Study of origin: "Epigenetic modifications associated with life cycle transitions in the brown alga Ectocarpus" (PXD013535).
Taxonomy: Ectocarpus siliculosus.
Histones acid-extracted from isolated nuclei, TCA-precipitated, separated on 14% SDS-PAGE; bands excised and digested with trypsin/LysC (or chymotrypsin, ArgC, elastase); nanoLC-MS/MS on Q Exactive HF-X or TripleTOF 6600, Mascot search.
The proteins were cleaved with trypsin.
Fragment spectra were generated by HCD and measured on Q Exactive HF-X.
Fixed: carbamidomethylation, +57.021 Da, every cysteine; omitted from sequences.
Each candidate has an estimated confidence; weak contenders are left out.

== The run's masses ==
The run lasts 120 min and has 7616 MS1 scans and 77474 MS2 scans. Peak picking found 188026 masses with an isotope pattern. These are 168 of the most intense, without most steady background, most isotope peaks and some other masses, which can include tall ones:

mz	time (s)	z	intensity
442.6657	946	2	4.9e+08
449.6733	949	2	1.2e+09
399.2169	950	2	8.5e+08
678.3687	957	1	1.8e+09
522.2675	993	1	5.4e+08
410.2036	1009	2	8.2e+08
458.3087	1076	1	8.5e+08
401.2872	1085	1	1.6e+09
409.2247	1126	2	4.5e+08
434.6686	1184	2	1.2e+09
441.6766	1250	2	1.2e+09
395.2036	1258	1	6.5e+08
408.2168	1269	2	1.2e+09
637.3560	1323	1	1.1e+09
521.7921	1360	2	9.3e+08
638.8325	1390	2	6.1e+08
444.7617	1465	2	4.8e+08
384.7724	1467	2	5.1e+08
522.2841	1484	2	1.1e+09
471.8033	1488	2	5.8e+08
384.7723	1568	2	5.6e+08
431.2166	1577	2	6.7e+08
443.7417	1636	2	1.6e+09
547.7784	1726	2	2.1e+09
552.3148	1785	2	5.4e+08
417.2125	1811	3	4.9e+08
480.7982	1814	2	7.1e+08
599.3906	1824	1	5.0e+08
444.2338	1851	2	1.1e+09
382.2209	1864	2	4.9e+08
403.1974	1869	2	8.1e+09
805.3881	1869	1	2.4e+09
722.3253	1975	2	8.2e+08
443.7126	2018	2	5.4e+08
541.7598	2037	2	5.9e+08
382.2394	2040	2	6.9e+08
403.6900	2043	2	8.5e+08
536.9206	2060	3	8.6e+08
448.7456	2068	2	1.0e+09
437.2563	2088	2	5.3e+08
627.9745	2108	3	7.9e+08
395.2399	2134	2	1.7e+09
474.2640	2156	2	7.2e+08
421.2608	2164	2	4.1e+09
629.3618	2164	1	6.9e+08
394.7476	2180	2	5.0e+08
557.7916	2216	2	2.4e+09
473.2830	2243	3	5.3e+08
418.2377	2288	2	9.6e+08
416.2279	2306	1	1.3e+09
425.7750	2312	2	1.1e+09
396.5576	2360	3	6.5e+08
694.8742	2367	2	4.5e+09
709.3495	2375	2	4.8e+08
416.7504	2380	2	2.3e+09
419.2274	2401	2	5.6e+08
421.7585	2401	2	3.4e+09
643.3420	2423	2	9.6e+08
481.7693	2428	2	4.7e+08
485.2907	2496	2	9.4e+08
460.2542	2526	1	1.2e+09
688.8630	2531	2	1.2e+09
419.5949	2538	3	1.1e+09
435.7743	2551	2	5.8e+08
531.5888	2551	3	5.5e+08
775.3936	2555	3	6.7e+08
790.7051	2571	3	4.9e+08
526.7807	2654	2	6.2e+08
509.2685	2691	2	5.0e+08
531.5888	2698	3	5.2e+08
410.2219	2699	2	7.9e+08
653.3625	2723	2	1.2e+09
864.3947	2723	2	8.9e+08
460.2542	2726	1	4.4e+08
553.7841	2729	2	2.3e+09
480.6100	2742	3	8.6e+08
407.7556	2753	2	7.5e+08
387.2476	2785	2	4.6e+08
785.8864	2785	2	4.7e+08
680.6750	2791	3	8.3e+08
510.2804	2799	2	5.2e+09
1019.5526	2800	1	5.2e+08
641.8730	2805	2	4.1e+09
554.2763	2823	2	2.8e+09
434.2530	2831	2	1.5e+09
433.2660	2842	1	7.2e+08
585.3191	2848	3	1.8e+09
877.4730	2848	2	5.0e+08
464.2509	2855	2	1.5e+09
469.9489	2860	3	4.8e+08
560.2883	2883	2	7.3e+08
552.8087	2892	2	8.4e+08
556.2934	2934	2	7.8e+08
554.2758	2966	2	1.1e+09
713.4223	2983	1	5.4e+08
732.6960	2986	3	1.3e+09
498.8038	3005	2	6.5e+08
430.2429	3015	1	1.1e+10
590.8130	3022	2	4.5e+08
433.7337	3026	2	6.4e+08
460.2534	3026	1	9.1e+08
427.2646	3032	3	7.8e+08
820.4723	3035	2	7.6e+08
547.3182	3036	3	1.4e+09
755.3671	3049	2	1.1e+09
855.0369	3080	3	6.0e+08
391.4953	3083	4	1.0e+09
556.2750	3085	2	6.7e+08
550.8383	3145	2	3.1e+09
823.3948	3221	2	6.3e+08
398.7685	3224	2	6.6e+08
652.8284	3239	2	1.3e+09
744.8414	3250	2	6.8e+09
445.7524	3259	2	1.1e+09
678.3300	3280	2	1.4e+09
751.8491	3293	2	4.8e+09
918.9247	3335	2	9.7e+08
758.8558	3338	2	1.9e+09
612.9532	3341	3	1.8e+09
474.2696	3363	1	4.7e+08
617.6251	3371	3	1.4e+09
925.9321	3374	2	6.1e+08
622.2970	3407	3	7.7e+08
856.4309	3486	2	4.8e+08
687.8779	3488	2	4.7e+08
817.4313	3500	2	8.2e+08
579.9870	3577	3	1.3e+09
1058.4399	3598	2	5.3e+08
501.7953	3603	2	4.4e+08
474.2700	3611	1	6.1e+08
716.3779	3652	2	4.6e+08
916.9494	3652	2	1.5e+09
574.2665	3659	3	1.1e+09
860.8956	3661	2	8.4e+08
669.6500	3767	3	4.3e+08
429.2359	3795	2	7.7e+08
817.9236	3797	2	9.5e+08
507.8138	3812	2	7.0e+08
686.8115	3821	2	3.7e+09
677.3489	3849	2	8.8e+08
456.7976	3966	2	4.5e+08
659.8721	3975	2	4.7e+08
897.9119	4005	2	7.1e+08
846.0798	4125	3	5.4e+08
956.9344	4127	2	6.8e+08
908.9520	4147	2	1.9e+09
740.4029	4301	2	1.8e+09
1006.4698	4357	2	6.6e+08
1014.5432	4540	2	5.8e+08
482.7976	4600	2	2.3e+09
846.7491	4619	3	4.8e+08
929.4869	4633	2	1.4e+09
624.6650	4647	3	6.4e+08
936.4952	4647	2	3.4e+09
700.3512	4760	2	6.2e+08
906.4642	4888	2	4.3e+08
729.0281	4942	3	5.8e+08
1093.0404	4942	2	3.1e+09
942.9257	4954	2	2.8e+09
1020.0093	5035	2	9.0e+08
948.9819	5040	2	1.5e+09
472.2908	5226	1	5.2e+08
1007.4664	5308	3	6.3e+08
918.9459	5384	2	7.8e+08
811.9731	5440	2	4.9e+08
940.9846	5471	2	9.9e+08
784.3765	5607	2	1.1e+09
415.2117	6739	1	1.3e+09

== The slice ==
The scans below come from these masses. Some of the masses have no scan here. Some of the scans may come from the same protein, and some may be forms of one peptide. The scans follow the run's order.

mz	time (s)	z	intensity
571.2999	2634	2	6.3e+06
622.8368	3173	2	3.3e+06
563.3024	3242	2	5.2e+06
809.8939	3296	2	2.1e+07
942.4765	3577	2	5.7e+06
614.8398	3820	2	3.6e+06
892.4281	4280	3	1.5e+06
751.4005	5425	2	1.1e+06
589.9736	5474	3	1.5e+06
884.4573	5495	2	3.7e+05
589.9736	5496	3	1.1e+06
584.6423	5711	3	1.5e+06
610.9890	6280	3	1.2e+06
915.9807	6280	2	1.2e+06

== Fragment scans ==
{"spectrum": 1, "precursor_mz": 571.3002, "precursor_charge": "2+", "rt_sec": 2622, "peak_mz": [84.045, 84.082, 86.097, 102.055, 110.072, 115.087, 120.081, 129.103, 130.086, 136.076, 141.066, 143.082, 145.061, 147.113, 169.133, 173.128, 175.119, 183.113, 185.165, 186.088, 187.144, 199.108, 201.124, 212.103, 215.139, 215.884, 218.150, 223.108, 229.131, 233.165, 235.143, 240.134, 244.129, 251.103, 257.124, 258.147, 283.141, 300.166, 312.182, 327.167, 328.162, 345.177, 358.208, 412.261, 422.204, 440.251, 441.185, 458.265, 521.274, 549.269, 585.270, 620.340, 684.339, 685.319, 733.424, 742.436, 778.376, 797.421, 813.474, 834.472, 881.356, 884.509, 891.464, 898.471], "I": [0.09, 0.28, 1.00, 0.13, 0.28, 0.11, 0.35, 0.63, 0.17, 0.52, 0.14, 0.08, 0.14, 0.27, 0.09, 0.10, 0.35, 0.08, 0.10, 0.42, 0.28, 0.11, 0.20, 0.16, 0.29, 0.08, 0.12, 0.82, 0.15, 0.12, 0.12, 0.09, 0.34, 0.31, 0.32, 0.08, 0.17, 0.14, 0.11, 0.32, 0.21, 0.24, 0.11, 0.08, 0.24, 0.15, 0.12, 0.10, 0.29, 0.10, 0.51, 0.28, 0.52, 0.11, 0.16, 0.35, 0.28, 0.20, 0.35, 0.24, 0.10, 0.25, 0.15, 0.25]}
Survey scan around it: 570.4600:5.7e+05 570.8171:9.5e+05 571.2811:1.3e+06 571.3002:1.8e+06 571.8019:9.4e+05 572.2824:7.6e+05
Suggested sequence: SGVTLVYGM(+15.99)AK (99%)
From: Glutathione reductase (GSR, D8LHC1)
Marked peaks:
86.097 L/I immonium
129.103 y1-H2O
136.076 Y immonium
684.339 y6
585.270 y5
244.129 b3
327.167 b4-H2O
521.274 y5-CH4SO
620.340 y6-CH4SO
84.082 K-NH3 immonium
147.113 y1
898.471 y8
834.472 y8-CH4SO
422.204 y4
345.177 b4
201.124 y2-NH3
797.421 y7
130.086 y1-NH3
733.424 y7-CH4SO
440.251 b5-H2O
145.061 b2
218.150 y2
358.208 y4-CH4SO
458.265 b5
240.134 int GVT-H2O
258.147 int GVT

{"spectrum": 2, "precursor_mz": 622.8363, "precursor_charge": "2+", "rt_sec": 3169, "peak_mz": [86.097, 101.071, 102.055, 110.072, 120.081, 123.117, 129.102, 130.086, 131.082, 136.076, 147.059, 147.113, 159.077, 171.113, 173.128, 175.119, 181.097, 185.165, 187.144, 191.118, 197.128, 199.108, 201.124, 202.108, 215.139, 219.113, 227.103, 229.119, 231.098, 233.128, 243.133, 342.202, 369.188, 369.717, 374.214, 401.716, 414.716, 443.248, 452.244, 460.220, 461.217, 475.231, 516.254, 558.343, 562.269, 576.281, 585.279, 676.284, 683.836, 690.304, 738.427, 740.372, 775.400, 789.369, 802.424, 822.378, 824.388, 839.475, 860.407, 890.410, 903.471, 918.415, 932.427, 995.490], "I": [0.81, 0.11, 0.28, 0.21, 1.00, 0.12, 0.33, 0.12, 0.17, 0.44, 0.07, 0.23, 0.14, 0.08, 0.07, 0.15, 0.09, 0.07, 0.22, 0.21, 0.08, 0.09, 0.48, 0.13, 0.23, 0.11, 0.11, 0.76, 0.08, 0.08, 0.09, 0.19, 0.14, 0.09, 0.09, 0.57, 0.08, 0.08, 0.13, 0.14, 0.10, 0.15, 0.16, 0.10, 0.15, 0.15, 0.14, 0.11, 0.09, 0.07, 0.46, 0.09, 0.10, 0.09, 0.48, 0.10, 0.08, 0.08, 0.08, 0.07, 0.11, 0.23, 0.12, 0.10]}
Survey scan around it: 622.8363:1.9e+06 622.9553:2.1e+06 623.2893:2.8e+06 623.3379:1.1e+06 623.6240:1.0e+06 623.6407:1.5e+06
Suggested sequence: VELTPM(+15.99)AIAAGR (99%)
From: Glutathione reductase (GSR, D8LHC1)
Marked peaks:
86.097 L/I immonium
229.119 b2
401.716 y8++
201.124 a2
802.424 y8
738.427 y8-CH4SO
102.055 E immonium
342.202 b3
175.119 y1
452.244 y9++
903.471 y9
374.214 y4
369.717 y8-CH4SO++
740.372 b7-H2O
443.248 b4
839.475 y9-CH4SO

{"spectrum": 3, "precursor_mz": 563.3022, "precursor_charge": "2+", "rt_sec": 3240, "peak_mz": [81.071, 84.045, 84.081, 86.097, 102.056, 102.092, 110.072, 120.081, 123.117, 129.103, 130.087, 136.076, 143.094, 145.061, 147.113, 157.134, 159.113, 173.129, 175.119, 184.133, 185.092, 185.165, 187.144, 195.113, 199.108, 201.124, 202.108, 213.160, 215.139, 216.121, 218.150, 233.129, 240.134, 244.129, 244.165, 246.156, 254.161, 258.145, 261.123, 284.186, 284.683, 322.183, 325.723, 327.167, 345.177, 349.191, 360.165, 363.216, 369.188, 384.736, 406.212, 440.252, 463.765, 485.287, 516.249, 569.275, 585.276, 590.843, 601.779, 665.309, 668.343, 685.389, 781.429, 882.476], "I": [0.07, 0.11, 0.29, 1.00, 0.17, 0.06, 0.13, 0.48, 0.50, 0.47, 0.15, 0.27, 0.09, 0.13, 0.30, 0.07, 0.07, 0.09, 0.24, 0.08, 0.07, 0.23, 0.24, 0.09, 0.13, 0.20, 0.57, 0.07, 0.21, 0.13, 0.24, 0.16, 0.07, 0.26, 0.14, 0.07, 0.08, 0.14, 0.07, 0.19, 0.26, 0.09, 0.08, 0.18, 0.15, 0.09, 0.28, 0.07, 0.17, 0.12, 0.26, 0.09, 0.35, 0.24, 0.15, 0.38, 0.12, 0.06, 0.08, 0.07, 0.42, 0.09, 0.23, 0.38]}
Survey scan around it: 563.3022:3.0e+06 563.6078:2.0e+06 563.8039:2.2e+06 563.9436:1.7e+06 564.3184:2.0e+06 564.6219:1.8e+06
Against scan 1, the neutral mass is about 16.00 Da lighter. Shared peaks include that scan's b2, b3, b4, y1 and y2. Shifted by that mass: scan 1's y4 to 406.212, y5 to 569.275, y6 to 668.343, y7 to 781.429, y8 to 882.476.
Suggested sequence: SGVTLVYGMAK (99%)
From: Glutathione reductase (GSR, D8LHC1)
Marked peaks:
86.097 L/I immonium
129.103 y1-H2O
668.343 y6
569.275 y5
882.476 y8
147.113 y1
84.081 K-NH3 immonium
136.076 Y immonium
244.129 b3
406.212 y4
218.150 y2
781.429 y7
201.124 y2-NH3
327.167 b4-H2O
130.087 y1-NH3
345.177 b4
258.145 int GVT
145.061 b2
349.191 y3
440.252 b5-H2O
240.134 int GVT-H2O

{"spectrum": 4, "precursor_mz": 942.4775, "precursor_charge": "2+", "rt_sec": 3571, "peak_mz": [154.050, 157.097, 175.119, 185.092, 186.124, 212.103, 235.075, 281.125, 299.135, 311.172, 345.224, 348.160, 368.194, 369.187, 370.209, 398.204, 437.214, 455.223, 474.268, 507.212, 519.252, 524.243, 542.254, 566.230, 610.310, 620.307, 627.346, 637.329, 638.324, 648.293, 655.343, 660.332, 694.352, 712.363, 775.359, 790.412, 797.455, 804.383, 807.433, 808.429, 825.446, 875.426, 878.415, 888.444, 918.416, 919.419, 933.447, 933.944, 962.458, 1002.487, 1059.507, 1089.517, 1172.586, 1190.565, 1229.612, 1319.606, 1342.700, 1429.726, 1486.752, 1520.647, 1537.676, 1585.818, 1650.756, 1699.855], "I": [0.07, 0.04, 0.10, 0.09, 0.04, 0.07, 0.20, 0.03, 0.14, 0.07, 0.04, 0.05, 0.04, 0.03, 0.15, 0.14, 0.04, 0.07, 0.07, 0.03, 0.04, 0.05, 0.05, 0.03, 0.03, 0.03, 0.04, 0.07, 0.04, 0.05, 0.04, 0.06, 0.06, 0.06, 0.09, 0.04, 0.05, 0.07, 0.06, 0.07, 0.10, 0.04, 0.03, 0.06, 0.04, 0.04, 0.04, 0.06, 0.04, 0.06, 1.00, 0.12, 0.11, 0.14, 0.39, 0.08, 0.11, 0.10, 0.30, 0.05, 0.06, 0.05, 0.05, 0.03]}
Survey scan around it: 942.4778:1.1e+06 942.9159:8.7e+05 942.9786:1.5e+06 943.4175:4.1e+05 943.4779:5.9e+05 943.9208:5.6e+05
Suggested sequence: SPNVGSLGLPSAGVEQSER (99%)
From: Glutathione reductase (GSR, D8LHC1)
Marked peaks:
1059.507 y10
1229.612 y12
1486.752 y15
370.209 a4
398.204 b4
299.135 b3
1342.700 y13
1172.586 y11
175.119 y1
825.446 b9
1429.726 y14
185.092 b2
455.223 b5
637.329 b7-H2O
804.383 y7
808.429 b9-NH3
212.103 int PN
311.172 int PNV
807.433 b9-H2O
712.363 b8
694.352 b8-H2O
797.455 a9
648.293 y5
524.243 b6-H2O
542.254 b6
1585.818 y16
157.097 a2
655.343 b7
962.458 y9
368.194 int PNVG
627.346 a7
519.252 y4
875.426 y8
437.214 b5-H2O
1699.855 y17
281.125 b3-H2O

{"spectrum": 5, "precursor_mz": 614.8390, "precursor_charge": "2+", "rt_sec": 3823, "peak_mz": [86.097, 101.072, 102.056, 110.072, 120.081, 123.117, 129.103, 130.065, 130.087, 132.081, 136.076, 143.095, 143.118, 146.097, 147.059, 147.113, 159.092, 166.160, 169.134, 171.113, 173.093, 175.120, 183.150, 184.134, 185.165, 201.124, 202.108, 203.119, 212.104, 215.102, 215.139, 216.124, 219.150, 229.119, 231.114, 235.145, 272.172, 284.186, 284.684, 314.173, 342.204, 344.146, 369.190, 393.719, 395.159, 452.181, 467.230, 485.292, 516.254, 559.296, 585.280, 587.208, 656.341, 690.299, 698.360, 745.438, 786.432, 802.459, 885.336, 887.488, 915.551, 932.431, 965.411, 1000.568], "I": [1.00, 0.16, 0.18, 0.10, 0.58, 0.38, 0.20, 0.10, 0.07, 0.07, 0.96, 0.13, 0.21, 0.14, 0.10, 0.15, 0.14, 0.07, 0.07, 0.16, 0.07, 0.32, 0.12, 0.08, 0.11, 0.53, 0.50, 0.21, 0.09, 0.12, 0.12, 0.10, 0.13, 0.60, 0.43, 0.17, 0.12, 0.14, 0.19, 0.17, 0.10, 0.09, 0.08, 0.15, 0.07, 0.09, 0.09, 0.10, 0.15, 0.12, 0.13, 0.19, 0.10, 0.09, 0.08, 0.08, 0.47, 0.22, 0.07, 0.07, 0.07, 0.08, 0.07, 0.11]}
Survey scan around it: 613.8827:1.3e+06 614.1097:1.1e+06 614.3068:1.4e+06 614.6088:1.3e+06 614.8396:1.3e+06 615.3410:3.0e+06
Compared with scan 2, the neutral mass is about 15.99 Da lighter. Recurring here: that scan's b2, b3 and y1. Moved by the same mass, divided by the ion's charge: scan 2's y8 to 786.432, y8++ to 393.719.
Suggested sequence: VELTPMAIAAGR (90%)
From: Glutathione reductase (GSR, D8LHC1)
Marked peaks:
86.097 L/I immonium
229.119 b2
201.124 a2
786.432 y8
175.120 y1
102.056 E immonium
393.719 y8++
1000.568 y10
342.204 b3

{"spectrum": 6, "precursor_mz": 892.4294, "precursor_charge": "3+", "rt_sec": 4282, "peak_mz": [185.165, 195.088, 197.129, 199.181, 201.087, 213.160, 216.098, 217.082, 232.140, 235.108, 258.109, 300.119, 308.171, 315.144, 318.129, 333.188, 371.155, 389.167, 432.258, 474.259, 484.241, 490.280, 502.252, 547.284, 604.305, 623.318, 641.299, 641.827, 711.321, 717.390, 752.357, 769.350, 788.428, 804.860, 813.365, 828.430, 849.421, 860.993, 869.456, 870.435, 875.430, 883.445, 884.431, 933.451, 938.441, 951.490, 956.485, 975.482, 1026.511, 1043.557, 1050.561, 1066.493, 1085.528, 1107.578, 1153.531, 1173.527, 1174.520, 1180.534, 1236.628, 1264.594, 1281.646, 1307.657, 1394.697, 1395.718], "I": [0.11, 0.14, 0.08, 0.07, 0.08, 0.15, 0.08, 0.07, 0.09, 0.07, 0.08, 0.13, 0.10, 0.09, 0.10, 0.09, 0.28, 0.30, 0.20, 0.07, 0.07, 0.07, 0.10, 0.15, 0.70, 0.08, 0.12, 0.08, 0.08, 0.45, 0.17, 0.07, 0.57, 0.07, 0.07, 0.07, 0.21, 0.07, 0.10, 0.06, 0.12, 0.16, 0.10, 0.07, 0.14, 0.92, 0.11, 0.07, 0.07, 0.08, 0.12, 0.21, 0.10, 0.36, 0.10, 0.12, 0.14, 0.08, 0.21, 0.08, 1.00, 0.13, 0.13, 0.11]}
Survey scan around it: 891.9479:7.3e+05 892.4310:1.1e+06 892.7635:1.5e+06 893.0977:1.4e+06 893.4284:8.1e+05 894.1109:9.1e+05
Suggested sequence: GHITVDEWQNTSAEGVYALGDVTGR (99%)
From: Glutathione reductase (GSR, D8LHC1)
Marked peaks:
951.490 y9
604.305 y6
788.428 y8
717.390 y7
1107.578 y11
389.167 int TSAE
1066.493 b9
1236.628 y12
432.258 y4
752.357 b7
547.284 y5
195.088 b2
938.441 b8
1394.697 y14
1307.657 y13
1050.561 y10
641.299 b11++
308.171 b3
232.140 y2
333.188 y3
315.144 int WQ
216.098 int NT
623.318 b6
1180.534 b10
201.087 int AE
258.109 int AEG
711.321 b13-H2O++
490.280 b5-H2O
235.108 int YA
813.365 b15++
804.860 b15-NH3++

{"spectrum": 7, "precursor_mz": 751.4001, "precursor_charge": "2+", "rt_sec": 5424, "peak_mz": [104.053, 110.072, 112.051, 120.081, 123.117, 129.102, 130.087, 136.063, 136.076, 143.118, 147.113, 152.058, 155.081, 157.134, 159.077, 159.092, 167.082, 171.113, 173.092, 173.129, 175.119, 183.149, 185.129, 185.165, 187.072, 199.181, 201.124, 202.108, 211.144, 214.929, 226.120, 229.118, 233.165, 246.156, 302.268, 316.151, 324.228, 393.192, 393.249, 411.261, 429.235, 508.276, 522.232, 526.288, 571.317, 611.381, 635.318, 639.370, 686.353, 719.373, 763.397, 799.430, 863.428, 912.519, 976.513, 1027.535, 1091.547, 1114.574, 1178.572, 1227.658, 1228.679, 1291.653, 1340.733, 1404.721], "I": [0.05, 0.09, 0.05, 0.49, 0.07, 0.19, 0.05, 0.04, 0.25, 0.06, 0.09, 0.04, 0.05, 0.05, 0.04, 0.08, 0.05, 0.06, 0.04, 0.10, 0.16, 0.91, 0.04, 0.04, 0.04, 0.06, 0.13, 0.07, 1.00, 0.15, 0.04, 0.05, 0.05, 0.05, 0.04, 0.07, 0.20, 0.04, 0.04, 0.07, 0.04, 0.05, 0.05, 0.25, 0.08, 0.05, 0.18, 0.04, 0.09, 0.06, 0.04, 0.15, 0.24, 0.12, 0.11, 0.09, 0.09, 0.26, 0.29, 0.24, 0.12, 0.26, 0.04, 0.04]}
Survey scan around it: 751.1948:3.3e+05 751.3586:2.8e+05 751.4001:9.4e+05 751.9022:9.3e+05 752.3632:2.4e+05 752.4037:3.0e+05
Suggested sequence: PLLSDILDLEM(+15.99)AR (99%)
From: Glutathione reductase (GSR, D8LHC1)
Marked peaks:
211.144 b2
183.149 a2
1178.572 y10
1114.574 y10-CH4SO
1291.653 y11
526.288 b5
863.428 y7
1227.658 y11-CH4SO
324.228 b3
635.318 y5
175.119 y1
799.430 y7-CH4SO
201.124 int LS
912.519 y8-CH4SO
976.513 y8
173.129 int LS-CO
1091.547 y9
571.317 y5-CH4SO
411.261 b4
316.151 int LSD
522.232 y4
104.053 M immonium
508.276 b5-H2O
229.118 int DI
246.156 y2
393.192 y3
429.235 int LLSD
1340.733 y12-CH4SO
393.249 b4-H2O
639.370 b6

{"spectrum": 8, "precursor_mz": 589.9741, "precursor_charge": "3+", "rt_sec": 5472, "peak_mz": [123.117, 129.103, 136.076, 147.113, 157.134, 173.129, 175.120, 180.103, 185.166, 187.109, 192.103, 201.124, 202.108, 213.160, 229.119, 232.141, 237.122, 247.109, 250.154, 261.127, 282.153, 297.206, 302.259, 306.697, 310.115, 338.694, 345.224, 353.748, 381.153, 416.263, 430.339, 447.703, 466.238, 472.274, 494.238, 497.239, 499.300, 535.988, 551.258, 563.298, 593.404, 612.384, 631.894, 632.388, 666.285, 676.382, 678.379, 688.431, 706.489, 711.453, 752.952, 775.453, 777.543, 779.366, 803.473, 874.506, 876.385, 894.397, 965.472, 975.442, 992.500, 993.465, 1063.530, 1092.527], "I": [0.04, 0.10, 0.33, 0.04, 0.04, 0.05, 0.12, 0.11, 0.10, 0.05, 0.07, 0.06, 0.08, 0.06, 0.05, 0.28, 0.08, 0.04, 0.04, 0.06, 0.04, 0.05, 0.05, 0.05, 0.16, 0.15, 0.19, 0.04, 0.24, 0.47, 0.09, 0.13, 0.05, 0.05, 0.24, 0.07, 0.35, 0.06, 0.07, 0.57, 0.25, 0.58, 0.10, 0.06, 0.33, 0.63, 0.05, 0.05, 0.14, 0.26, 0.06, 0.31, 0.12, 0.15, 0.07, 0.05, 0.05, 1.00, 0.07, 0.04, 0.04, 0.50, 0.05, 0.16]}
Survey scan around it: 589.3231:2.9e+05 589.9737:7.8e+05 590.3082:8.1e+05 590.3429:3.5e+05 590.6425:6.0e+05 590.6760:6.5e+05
Suggested sequence: DGHALGDLDVVLM(+15.99)AIGR (99%)
From: Glutathione reductase (GSR, D8LHC1)
Marked peaks:
894.397 b9
676.382 y6
612.384 y6-CH4SO
563.298 y5
993.465 b10
416.263 y4
499.300 y5-CH4SO
666.285 b7
775.453 y7
232.141 y2
711.453 y7-CH4SO
381.153 b4
494.238 b5
345.224 y3
310.115 b3
1092.527 b11
779.366 b8
338.694 y6++
447.703 b9++
175.120 y1
185.166 int VL-CO
551.258 b6
965.472 a10
497.239 b10++
201.124 int DL-CO
261.127 int LM(+15.99)
213.160 int VL
229.119 int DL
466.238 a5
876.385 b9-H2O
306.697 y6-CH4SO++
282.153 y5++
975.442 b10-H2O
250.154 y5-CH4SO++

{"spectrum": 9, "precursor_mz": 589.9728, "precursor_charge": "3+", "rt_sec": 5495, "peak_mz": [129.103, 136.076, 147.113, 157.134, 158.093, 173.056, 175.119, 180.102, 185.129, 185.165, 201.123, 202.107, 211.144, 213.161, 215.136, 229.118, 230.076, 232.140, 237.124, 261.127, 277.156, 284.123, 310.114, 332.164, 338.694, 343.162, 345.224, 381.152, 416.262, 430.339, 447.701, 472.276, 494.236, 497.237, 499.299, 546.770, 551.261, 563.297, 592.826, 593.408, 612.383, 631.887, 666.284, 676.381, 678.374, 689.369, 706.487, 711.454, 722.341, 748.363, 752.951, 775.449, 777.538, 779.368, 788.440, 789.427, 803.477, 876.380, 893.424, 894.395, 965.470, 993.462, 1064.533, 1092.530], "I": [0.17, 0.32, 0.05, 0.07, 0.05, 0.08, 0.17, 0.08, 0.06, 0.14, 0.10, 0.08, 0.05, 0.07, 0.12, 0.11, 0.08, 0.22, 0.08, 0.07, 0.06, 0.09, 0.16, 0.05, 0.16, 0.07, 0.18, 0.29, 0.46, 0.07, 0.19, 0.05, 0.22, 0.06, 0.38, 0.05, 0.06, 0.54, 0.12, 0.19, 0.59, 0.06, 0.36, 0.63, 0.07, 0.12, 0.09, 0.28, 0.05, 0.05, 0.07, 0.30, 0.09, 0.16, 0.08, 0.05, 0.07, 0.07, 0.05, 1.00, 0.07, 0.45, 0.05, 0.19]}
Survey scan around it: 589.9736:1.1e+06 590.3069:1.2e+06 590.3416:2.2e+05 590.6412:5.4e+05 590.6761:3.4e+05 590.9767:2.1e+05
Same precursor as scan 8 and at about the same time. Recurring here: that scan's y1, y2, y3, y4, y5, y6, y6++ and y7.
Suggested sequence: DGHALGDLDVVLM(+15.99)AIGR (99%)
From: Glutathione reductase (GSR, D8LHC1)
Marked peaks:
894.395 b9
676.381 y6
612.383 y6-CH4SO
563.297 y5
416.262 y4
993.462 b10
499.299 y5-CH4SO
666.284 b7
775.449 y7
381.152 b4
711.454 y7-CH4SO
232.140 y2
494.236 b5
1092.530 b11
447.701 b9++
345.224 y3
175.119 y1
338.694 y6++
310.114 b3
779.368 b8
185.165 int VL-CO
229.118 int DL
201.123 int DL-CO
173.056 b2
213.161 int VL
876.380 b9-H2O
965.470 a10
261.127 int LM(+15.99)
157.134 int AL-CO
185.129 int AL
497.237 b10++
551.261 b6
332.164 int LM(+15.99)A
789.427 y15-H2O++
158.093 y1-NH3
546.770 b11++
1064.533 a11

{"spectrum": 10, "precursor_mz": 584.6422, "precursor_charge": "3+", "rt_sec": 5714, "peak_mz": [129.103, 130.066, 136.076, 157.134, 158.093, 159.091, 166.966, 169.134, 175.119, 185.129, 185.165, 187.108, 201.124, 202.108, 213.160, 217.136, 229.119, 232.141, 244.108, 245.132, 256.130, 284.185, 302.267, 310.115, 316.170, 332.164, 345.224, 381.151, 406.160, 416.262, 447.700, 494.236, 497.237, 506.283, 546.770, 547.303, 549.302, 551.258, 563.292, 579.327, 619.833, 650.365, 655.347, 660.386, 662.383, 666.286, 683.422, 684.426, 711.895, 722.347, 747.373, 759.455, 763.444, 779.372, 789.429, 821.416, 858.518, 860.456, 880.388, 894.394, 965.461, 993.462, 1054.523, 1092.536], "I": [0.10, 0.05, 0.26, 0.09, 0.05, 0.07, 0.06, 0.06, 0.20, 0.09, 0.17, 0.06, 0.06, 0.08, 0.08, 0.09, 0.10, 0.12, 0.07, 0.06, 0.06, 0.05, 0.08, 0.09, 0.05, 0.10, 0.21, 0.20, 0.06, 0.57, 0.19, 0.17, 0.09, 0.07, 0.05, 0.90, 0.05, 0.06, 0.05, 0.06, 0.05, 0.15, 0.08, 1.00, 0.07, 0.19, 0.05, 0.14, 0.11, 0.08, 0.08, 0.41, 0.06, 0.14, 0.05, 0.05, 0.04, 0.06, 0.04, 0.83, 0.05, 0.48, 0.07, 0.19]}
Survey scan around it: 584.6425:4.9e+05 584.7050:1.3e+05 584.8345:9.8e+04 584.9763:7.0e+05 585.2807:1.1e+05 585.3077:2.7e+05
Relative to scan 9, the neutral mass is about 15.99 Da lighter. Recurring here: scan 9's b10, b10++, b11, b11++, y1, y2, y3 and y4. Shifted by that mass: that scan's y5 to 547.303, y6 to 660.386, y7 to 759.455.
Suggested sequence: DGHALGDLDVVLMAIGR (99%)
From: Glutathione reductase (GSR, D8LHC1)
Marked peaks:
660.386 y6
547.303 y5
894.394 b9
416.262 y4
993.462 b10
759.455 y7
345.224 y3
175.119 y1
381.151 b4
666.286 b7
1092.536 b11
447.700 b9++
185.165 int VL-CO
494.236 b5
779.372 b8
232.141 y2
229.119 int DL
310.115 b3
157.134 int AL-CO
185.129 int AL
497.237 b10++
217.136 int LM-CO
213.160 int VL
551.258 b6
201.124 int DL-CO
245.132 int LM
316.170 int LMA
546.770 b11++
158.093 y1-NH3
858.518 y8

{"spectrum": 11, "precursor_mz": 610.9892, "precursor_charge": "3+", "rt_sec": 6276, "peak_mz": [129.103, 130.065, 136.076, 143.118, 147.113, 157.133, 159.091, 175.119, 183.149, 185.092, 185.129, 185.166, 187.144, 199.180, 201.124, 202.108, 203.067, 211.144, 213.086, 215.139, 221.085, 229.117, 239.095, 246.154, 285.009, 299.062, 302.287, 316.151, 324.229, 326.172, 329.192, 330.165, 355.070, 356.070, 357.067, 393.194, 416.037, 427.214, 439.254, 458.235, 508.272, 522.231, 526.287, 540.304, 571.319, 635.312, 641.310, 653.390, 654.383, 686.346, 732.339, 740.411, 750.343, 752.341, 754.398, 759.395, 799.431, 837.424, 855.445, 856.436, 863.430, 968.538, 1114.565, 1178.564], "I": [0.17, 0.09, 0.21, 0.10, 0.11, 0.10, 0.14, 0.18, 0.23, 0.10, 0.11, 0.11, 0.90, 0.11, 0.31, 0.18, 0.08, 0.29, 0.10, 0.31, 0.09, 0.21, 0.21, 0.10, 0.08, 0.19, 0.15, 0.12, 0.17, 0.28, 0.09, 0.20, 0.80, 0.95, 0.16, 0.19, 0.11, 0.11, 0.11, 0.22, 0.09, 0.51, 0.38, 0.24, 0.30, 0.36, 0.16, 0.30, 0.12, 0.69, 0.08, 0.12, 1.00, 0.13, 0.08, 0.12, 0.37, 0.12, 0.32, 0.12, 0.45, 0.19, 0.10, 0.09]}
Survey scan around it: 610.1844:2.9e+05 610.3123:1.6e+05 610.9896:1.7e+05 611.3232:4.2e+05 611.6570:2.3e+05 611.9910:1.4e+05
Relative to scan 7, this peptide measures about 329.16 Da heavier. Recurring here: that scan's y1, y2, y3, y4, y5, y7 and y10. Shifted by that mass: scan 7's b2 to 540.304 (b5 here), b3 to 653.390 (b6 here), b4 to 740.411 (b7 here), b5 to 855.445 (b8 here), b6 to 968.538 (b9 here).
Suggested sequence: TLDPLLSDILDLEM(+15.99)AR (99%)
From: Glutathione reductase (GSR, D8LHC1)
Marked peaks:
750.343 y6
187.144 a2
686.346 y6-CH4SO
522.231 y4
863.430 y7
526.287 int PLLSD
799.431 y7-CH4SO
635.312 y5
855.445 b8
215.139 b2
653.390 b6
571.319 y5-CH4SO
326.172 int LDP
540.304 b5
458.235 y4-CH4SO
330.165 b3
393.194 y3
968.538 b9
175.119 y1
324.229 int PLL
856.436 y15-H2O++
740.411 b7
316.151 int LSD
837.424 b8-H2O
427.214 b4
439.254 int LDPL
246.154 y2
1114.565 y10-CH4SO
1178.564 y10
329.192 y3-CH4SO
732.339 y6-H2O

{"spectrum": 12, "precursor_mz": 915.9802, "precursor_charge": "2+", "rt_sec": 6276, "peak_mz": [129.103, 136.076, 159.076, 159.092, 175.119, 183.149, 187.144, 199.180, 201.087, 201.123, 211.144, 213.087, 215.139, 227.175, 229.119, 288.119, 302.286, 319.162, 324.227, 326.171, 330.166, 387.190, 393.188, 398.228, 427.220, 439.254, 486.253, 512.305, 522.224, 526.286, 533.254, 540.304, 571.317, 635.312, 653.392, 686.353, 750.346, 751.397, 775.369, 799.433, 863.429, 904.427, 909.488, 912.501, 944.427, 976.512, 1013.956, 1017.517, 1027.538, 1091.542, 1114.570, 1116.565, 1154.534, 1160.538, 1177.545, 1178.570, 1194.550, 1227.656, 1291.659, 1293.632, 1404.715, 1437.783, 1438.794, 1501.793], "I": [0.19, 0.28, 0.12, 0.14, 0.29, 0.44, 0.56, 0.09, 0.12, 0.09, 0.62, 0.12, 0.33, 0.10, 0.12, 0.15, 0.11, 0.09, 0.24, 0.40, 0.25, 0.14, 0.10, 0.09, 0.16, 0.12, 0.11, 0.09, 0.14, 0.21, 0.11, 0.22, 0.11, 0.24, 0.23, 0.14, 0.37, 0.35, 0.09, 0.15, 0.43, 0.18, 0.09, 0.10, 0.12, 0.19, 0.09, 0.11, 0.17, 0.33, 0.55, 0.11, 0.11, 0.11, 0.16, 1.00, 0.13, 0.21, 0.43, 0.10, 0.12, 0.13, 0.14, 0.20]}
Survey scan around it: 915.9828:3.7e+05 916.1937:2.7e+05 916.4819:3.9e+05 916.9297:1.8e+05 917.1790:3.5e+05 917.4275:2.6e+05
Same neutral mass as scan 11, in a different charge state and at about the same time. Recurring here: scan 11's b5, b6, y1, y3, y5, y6, y7 and y10.
Suggested sequence: TLDPLLSDILDLEM(+15.99)AR (99%)
From: Glutathione reductase (GSR, D8LHC1)
Marked peaks:
1178.570 y10
211.144 int PL
187.144 a2
1114.570 y10-CH4SO
183.149 int PL-CO
863.429 y7
1291.659 y11
326.171 int LDP
750.346 y6
751.397 y13++
215.139 b2
1091.542 y9
175.119 y1
330.166 b3
635.312 y5
324.227 int PLL
653.392 b6
540.304 b5
1227.656 y11-CH4SO
526.286 int PLLSD
1501.793 y13
976.512 y8
1027.538 y9-CH4SO
427.220 b4
799.433 y7-CH4SO
439.254 int LDPL
213.087 int DP
229.119 int LD
571.317 y5-CH4SO
393.188 y3
227.175 int LL
199.180 int LL-CO
201.123 int LS
512.305 a5

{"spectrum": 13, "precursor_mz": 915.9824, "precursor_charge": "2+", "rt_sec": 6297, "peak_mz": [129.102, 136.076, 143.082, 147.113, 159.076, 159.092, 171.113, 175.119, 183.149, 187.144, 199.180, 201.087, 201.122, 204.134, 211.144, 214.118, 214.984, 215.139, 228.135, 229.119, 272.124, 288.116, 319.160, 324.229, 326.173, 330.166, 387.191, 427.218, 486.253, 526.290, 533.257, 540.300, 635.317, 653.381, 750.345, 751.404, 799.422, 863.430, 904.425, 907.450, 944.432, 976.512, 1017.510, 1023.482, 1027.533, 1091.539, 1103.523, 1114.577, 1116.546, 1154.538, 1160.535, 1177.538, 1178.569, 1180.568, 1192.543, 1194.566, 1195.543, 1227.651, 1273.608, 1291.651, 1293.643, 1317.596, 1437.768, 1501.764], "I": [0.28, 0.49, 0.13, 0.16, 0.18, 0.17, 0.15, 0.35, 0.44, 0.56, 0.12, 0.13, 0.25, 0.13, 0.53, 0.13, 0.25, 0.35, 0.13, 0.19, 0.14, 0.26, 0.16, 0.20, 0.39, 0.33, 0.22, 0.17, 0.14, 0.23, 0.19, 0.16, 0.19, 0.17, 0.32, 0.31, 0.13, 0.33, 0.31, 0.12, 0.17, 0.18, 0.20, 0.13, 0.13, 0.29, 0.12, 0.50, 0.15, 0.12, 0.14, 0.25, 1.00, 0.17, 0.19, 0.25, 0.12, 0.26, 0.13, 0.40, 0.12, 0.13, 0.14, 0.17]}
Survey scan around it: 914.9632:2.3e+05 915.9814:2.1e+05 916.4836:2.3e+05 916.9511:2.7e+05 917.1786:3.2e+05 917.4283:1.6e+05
The same precursor as scan 12 and at about the same time. Recurring here: scan 12's y5, y6, y7, y8, y9, y10, y11 and y13++.
Suggested sequence: TLDPLLSDILDLEM(+15.99)AR (99%)
From: Glutathione reductase (GSR, D8LHC1)
Marked peaks:
1178.569 y10
187.144 a2
1114.577 y10-CH4SO
1291.651 y11
326.173 int LDP
175.119 y1
215.139 b2
863.430 y7
330.166 b3
750.345 y6
751.404 y13++
1091.539 y9
1227.651 y11-CH4SO
526.290 int PLLSD
324.229 int PLL
635.317 y5
976.512 y8
653.381 b6
427.218 b4
540.300 b5

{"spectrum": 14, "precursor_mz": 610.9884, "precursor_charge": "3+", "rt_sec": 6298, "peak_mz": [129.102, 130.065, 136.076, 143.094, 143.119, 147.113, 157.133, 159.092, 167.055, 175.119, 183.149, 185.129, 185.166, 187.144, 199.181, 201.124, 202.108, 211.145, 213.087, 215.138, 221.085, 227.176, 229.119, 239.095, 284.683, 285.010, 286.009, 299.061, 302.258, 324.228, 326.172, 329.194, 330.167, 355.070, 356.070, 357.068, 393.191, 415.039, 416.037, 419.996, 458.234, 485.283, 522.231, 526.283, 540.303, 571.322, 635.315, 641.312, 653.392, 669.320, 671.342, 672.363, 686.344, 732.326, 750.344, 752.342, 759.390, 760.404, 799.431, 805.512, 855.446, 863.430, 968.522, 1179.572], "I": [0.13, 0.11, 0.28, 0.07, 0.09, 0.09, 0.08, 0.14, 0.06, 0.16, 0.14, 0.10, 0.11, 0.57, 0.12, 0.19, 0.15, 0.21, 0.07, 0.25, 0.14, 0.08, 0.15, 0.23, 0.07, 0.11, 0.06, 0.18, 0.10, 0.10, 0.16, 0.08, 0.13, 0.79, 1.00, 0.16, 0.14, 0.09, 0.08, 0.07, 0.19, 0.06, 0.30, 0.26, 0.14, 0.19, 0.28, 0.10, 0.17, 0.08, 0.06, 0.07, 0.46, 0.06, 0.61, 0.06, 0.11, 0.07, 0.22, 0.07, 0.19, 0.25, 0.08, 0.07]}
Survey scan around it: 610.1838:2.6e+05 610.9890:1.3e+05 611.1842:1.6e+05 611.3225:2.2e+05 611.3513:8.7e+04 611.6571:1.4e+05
Same precursor as scan 11 and at about the same time. Shared peaks include that scan's b8, b9, y1, y3, y4, y5, y6 and y7.
Suggested sequence: TLDPLLSDILDLEM(+15.99)AR (99%)
From: Glutathione reductase (GSR, D8LHC1)
Marked peaks:
750.344 y6
187.144 a2
686.344 y6-CH4SO
522.231 y4
635.315 y5
526.283 int PLLSD
215.138 b2
863.430 y7
799.431 y7-CH4SO
855.446 b8
458.234 y4-CH4SO
571.322 y5-CH4SO
653.392 b6
326.172 int LDP
175.119 y1
540.303 b5
393.191 y3
330.167 b3
324.228 int PLL
329.194 y3-CH4SO
968.522 b9
732.326 y6-H2O

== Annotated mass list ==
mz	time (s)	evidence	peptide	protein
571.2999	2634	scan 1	SGVTLVYGM(+15.99)AK	GSR
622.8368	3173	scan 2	VELTPM(+15.99)AIAAGR	GSR
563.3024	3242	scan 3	SGVTLVYGMAK	GSR
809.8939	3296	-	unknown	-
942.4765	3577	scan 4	SPNVGSLGLPSAGVEQSER	GSR
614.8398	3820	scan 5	VELTPMAIAAGR	GSR
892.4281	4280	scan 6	GHITVDEWQNTSAEGVYALGDVTGR	GSR
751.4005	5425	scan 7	PLLSDILDLEM(+15.99)AR	GSR
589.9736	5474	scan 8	DGHALGDLDVVLM(+15.99)AIGR	GSR
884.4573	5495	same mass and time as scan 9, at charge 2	DGHALGDLDVVLM(+15.99)AIGR	GSR
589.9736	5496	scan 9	DGHALGDLDVVLM(+15.99)AIGR	GSR
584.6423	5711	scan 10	DGHALGDLDVVLMAIGR	GSR
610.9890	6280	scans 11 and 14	TLDPLLSDILDLEM(+15.99)AR	GSR
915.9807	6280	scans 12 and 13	TLDPLLSDILDLEM(+15.99)AR	GSR

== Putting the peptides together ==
- Scans 1, 2, 3, 4, 5, 6, 7, 8, 9, 10, 11, 12, 13 and 14: 7 peptides of Glutathione reductase (GSR, D8LHC1). These scans cover residues 120-130, 219-234 and 263-335 of its 482 residues.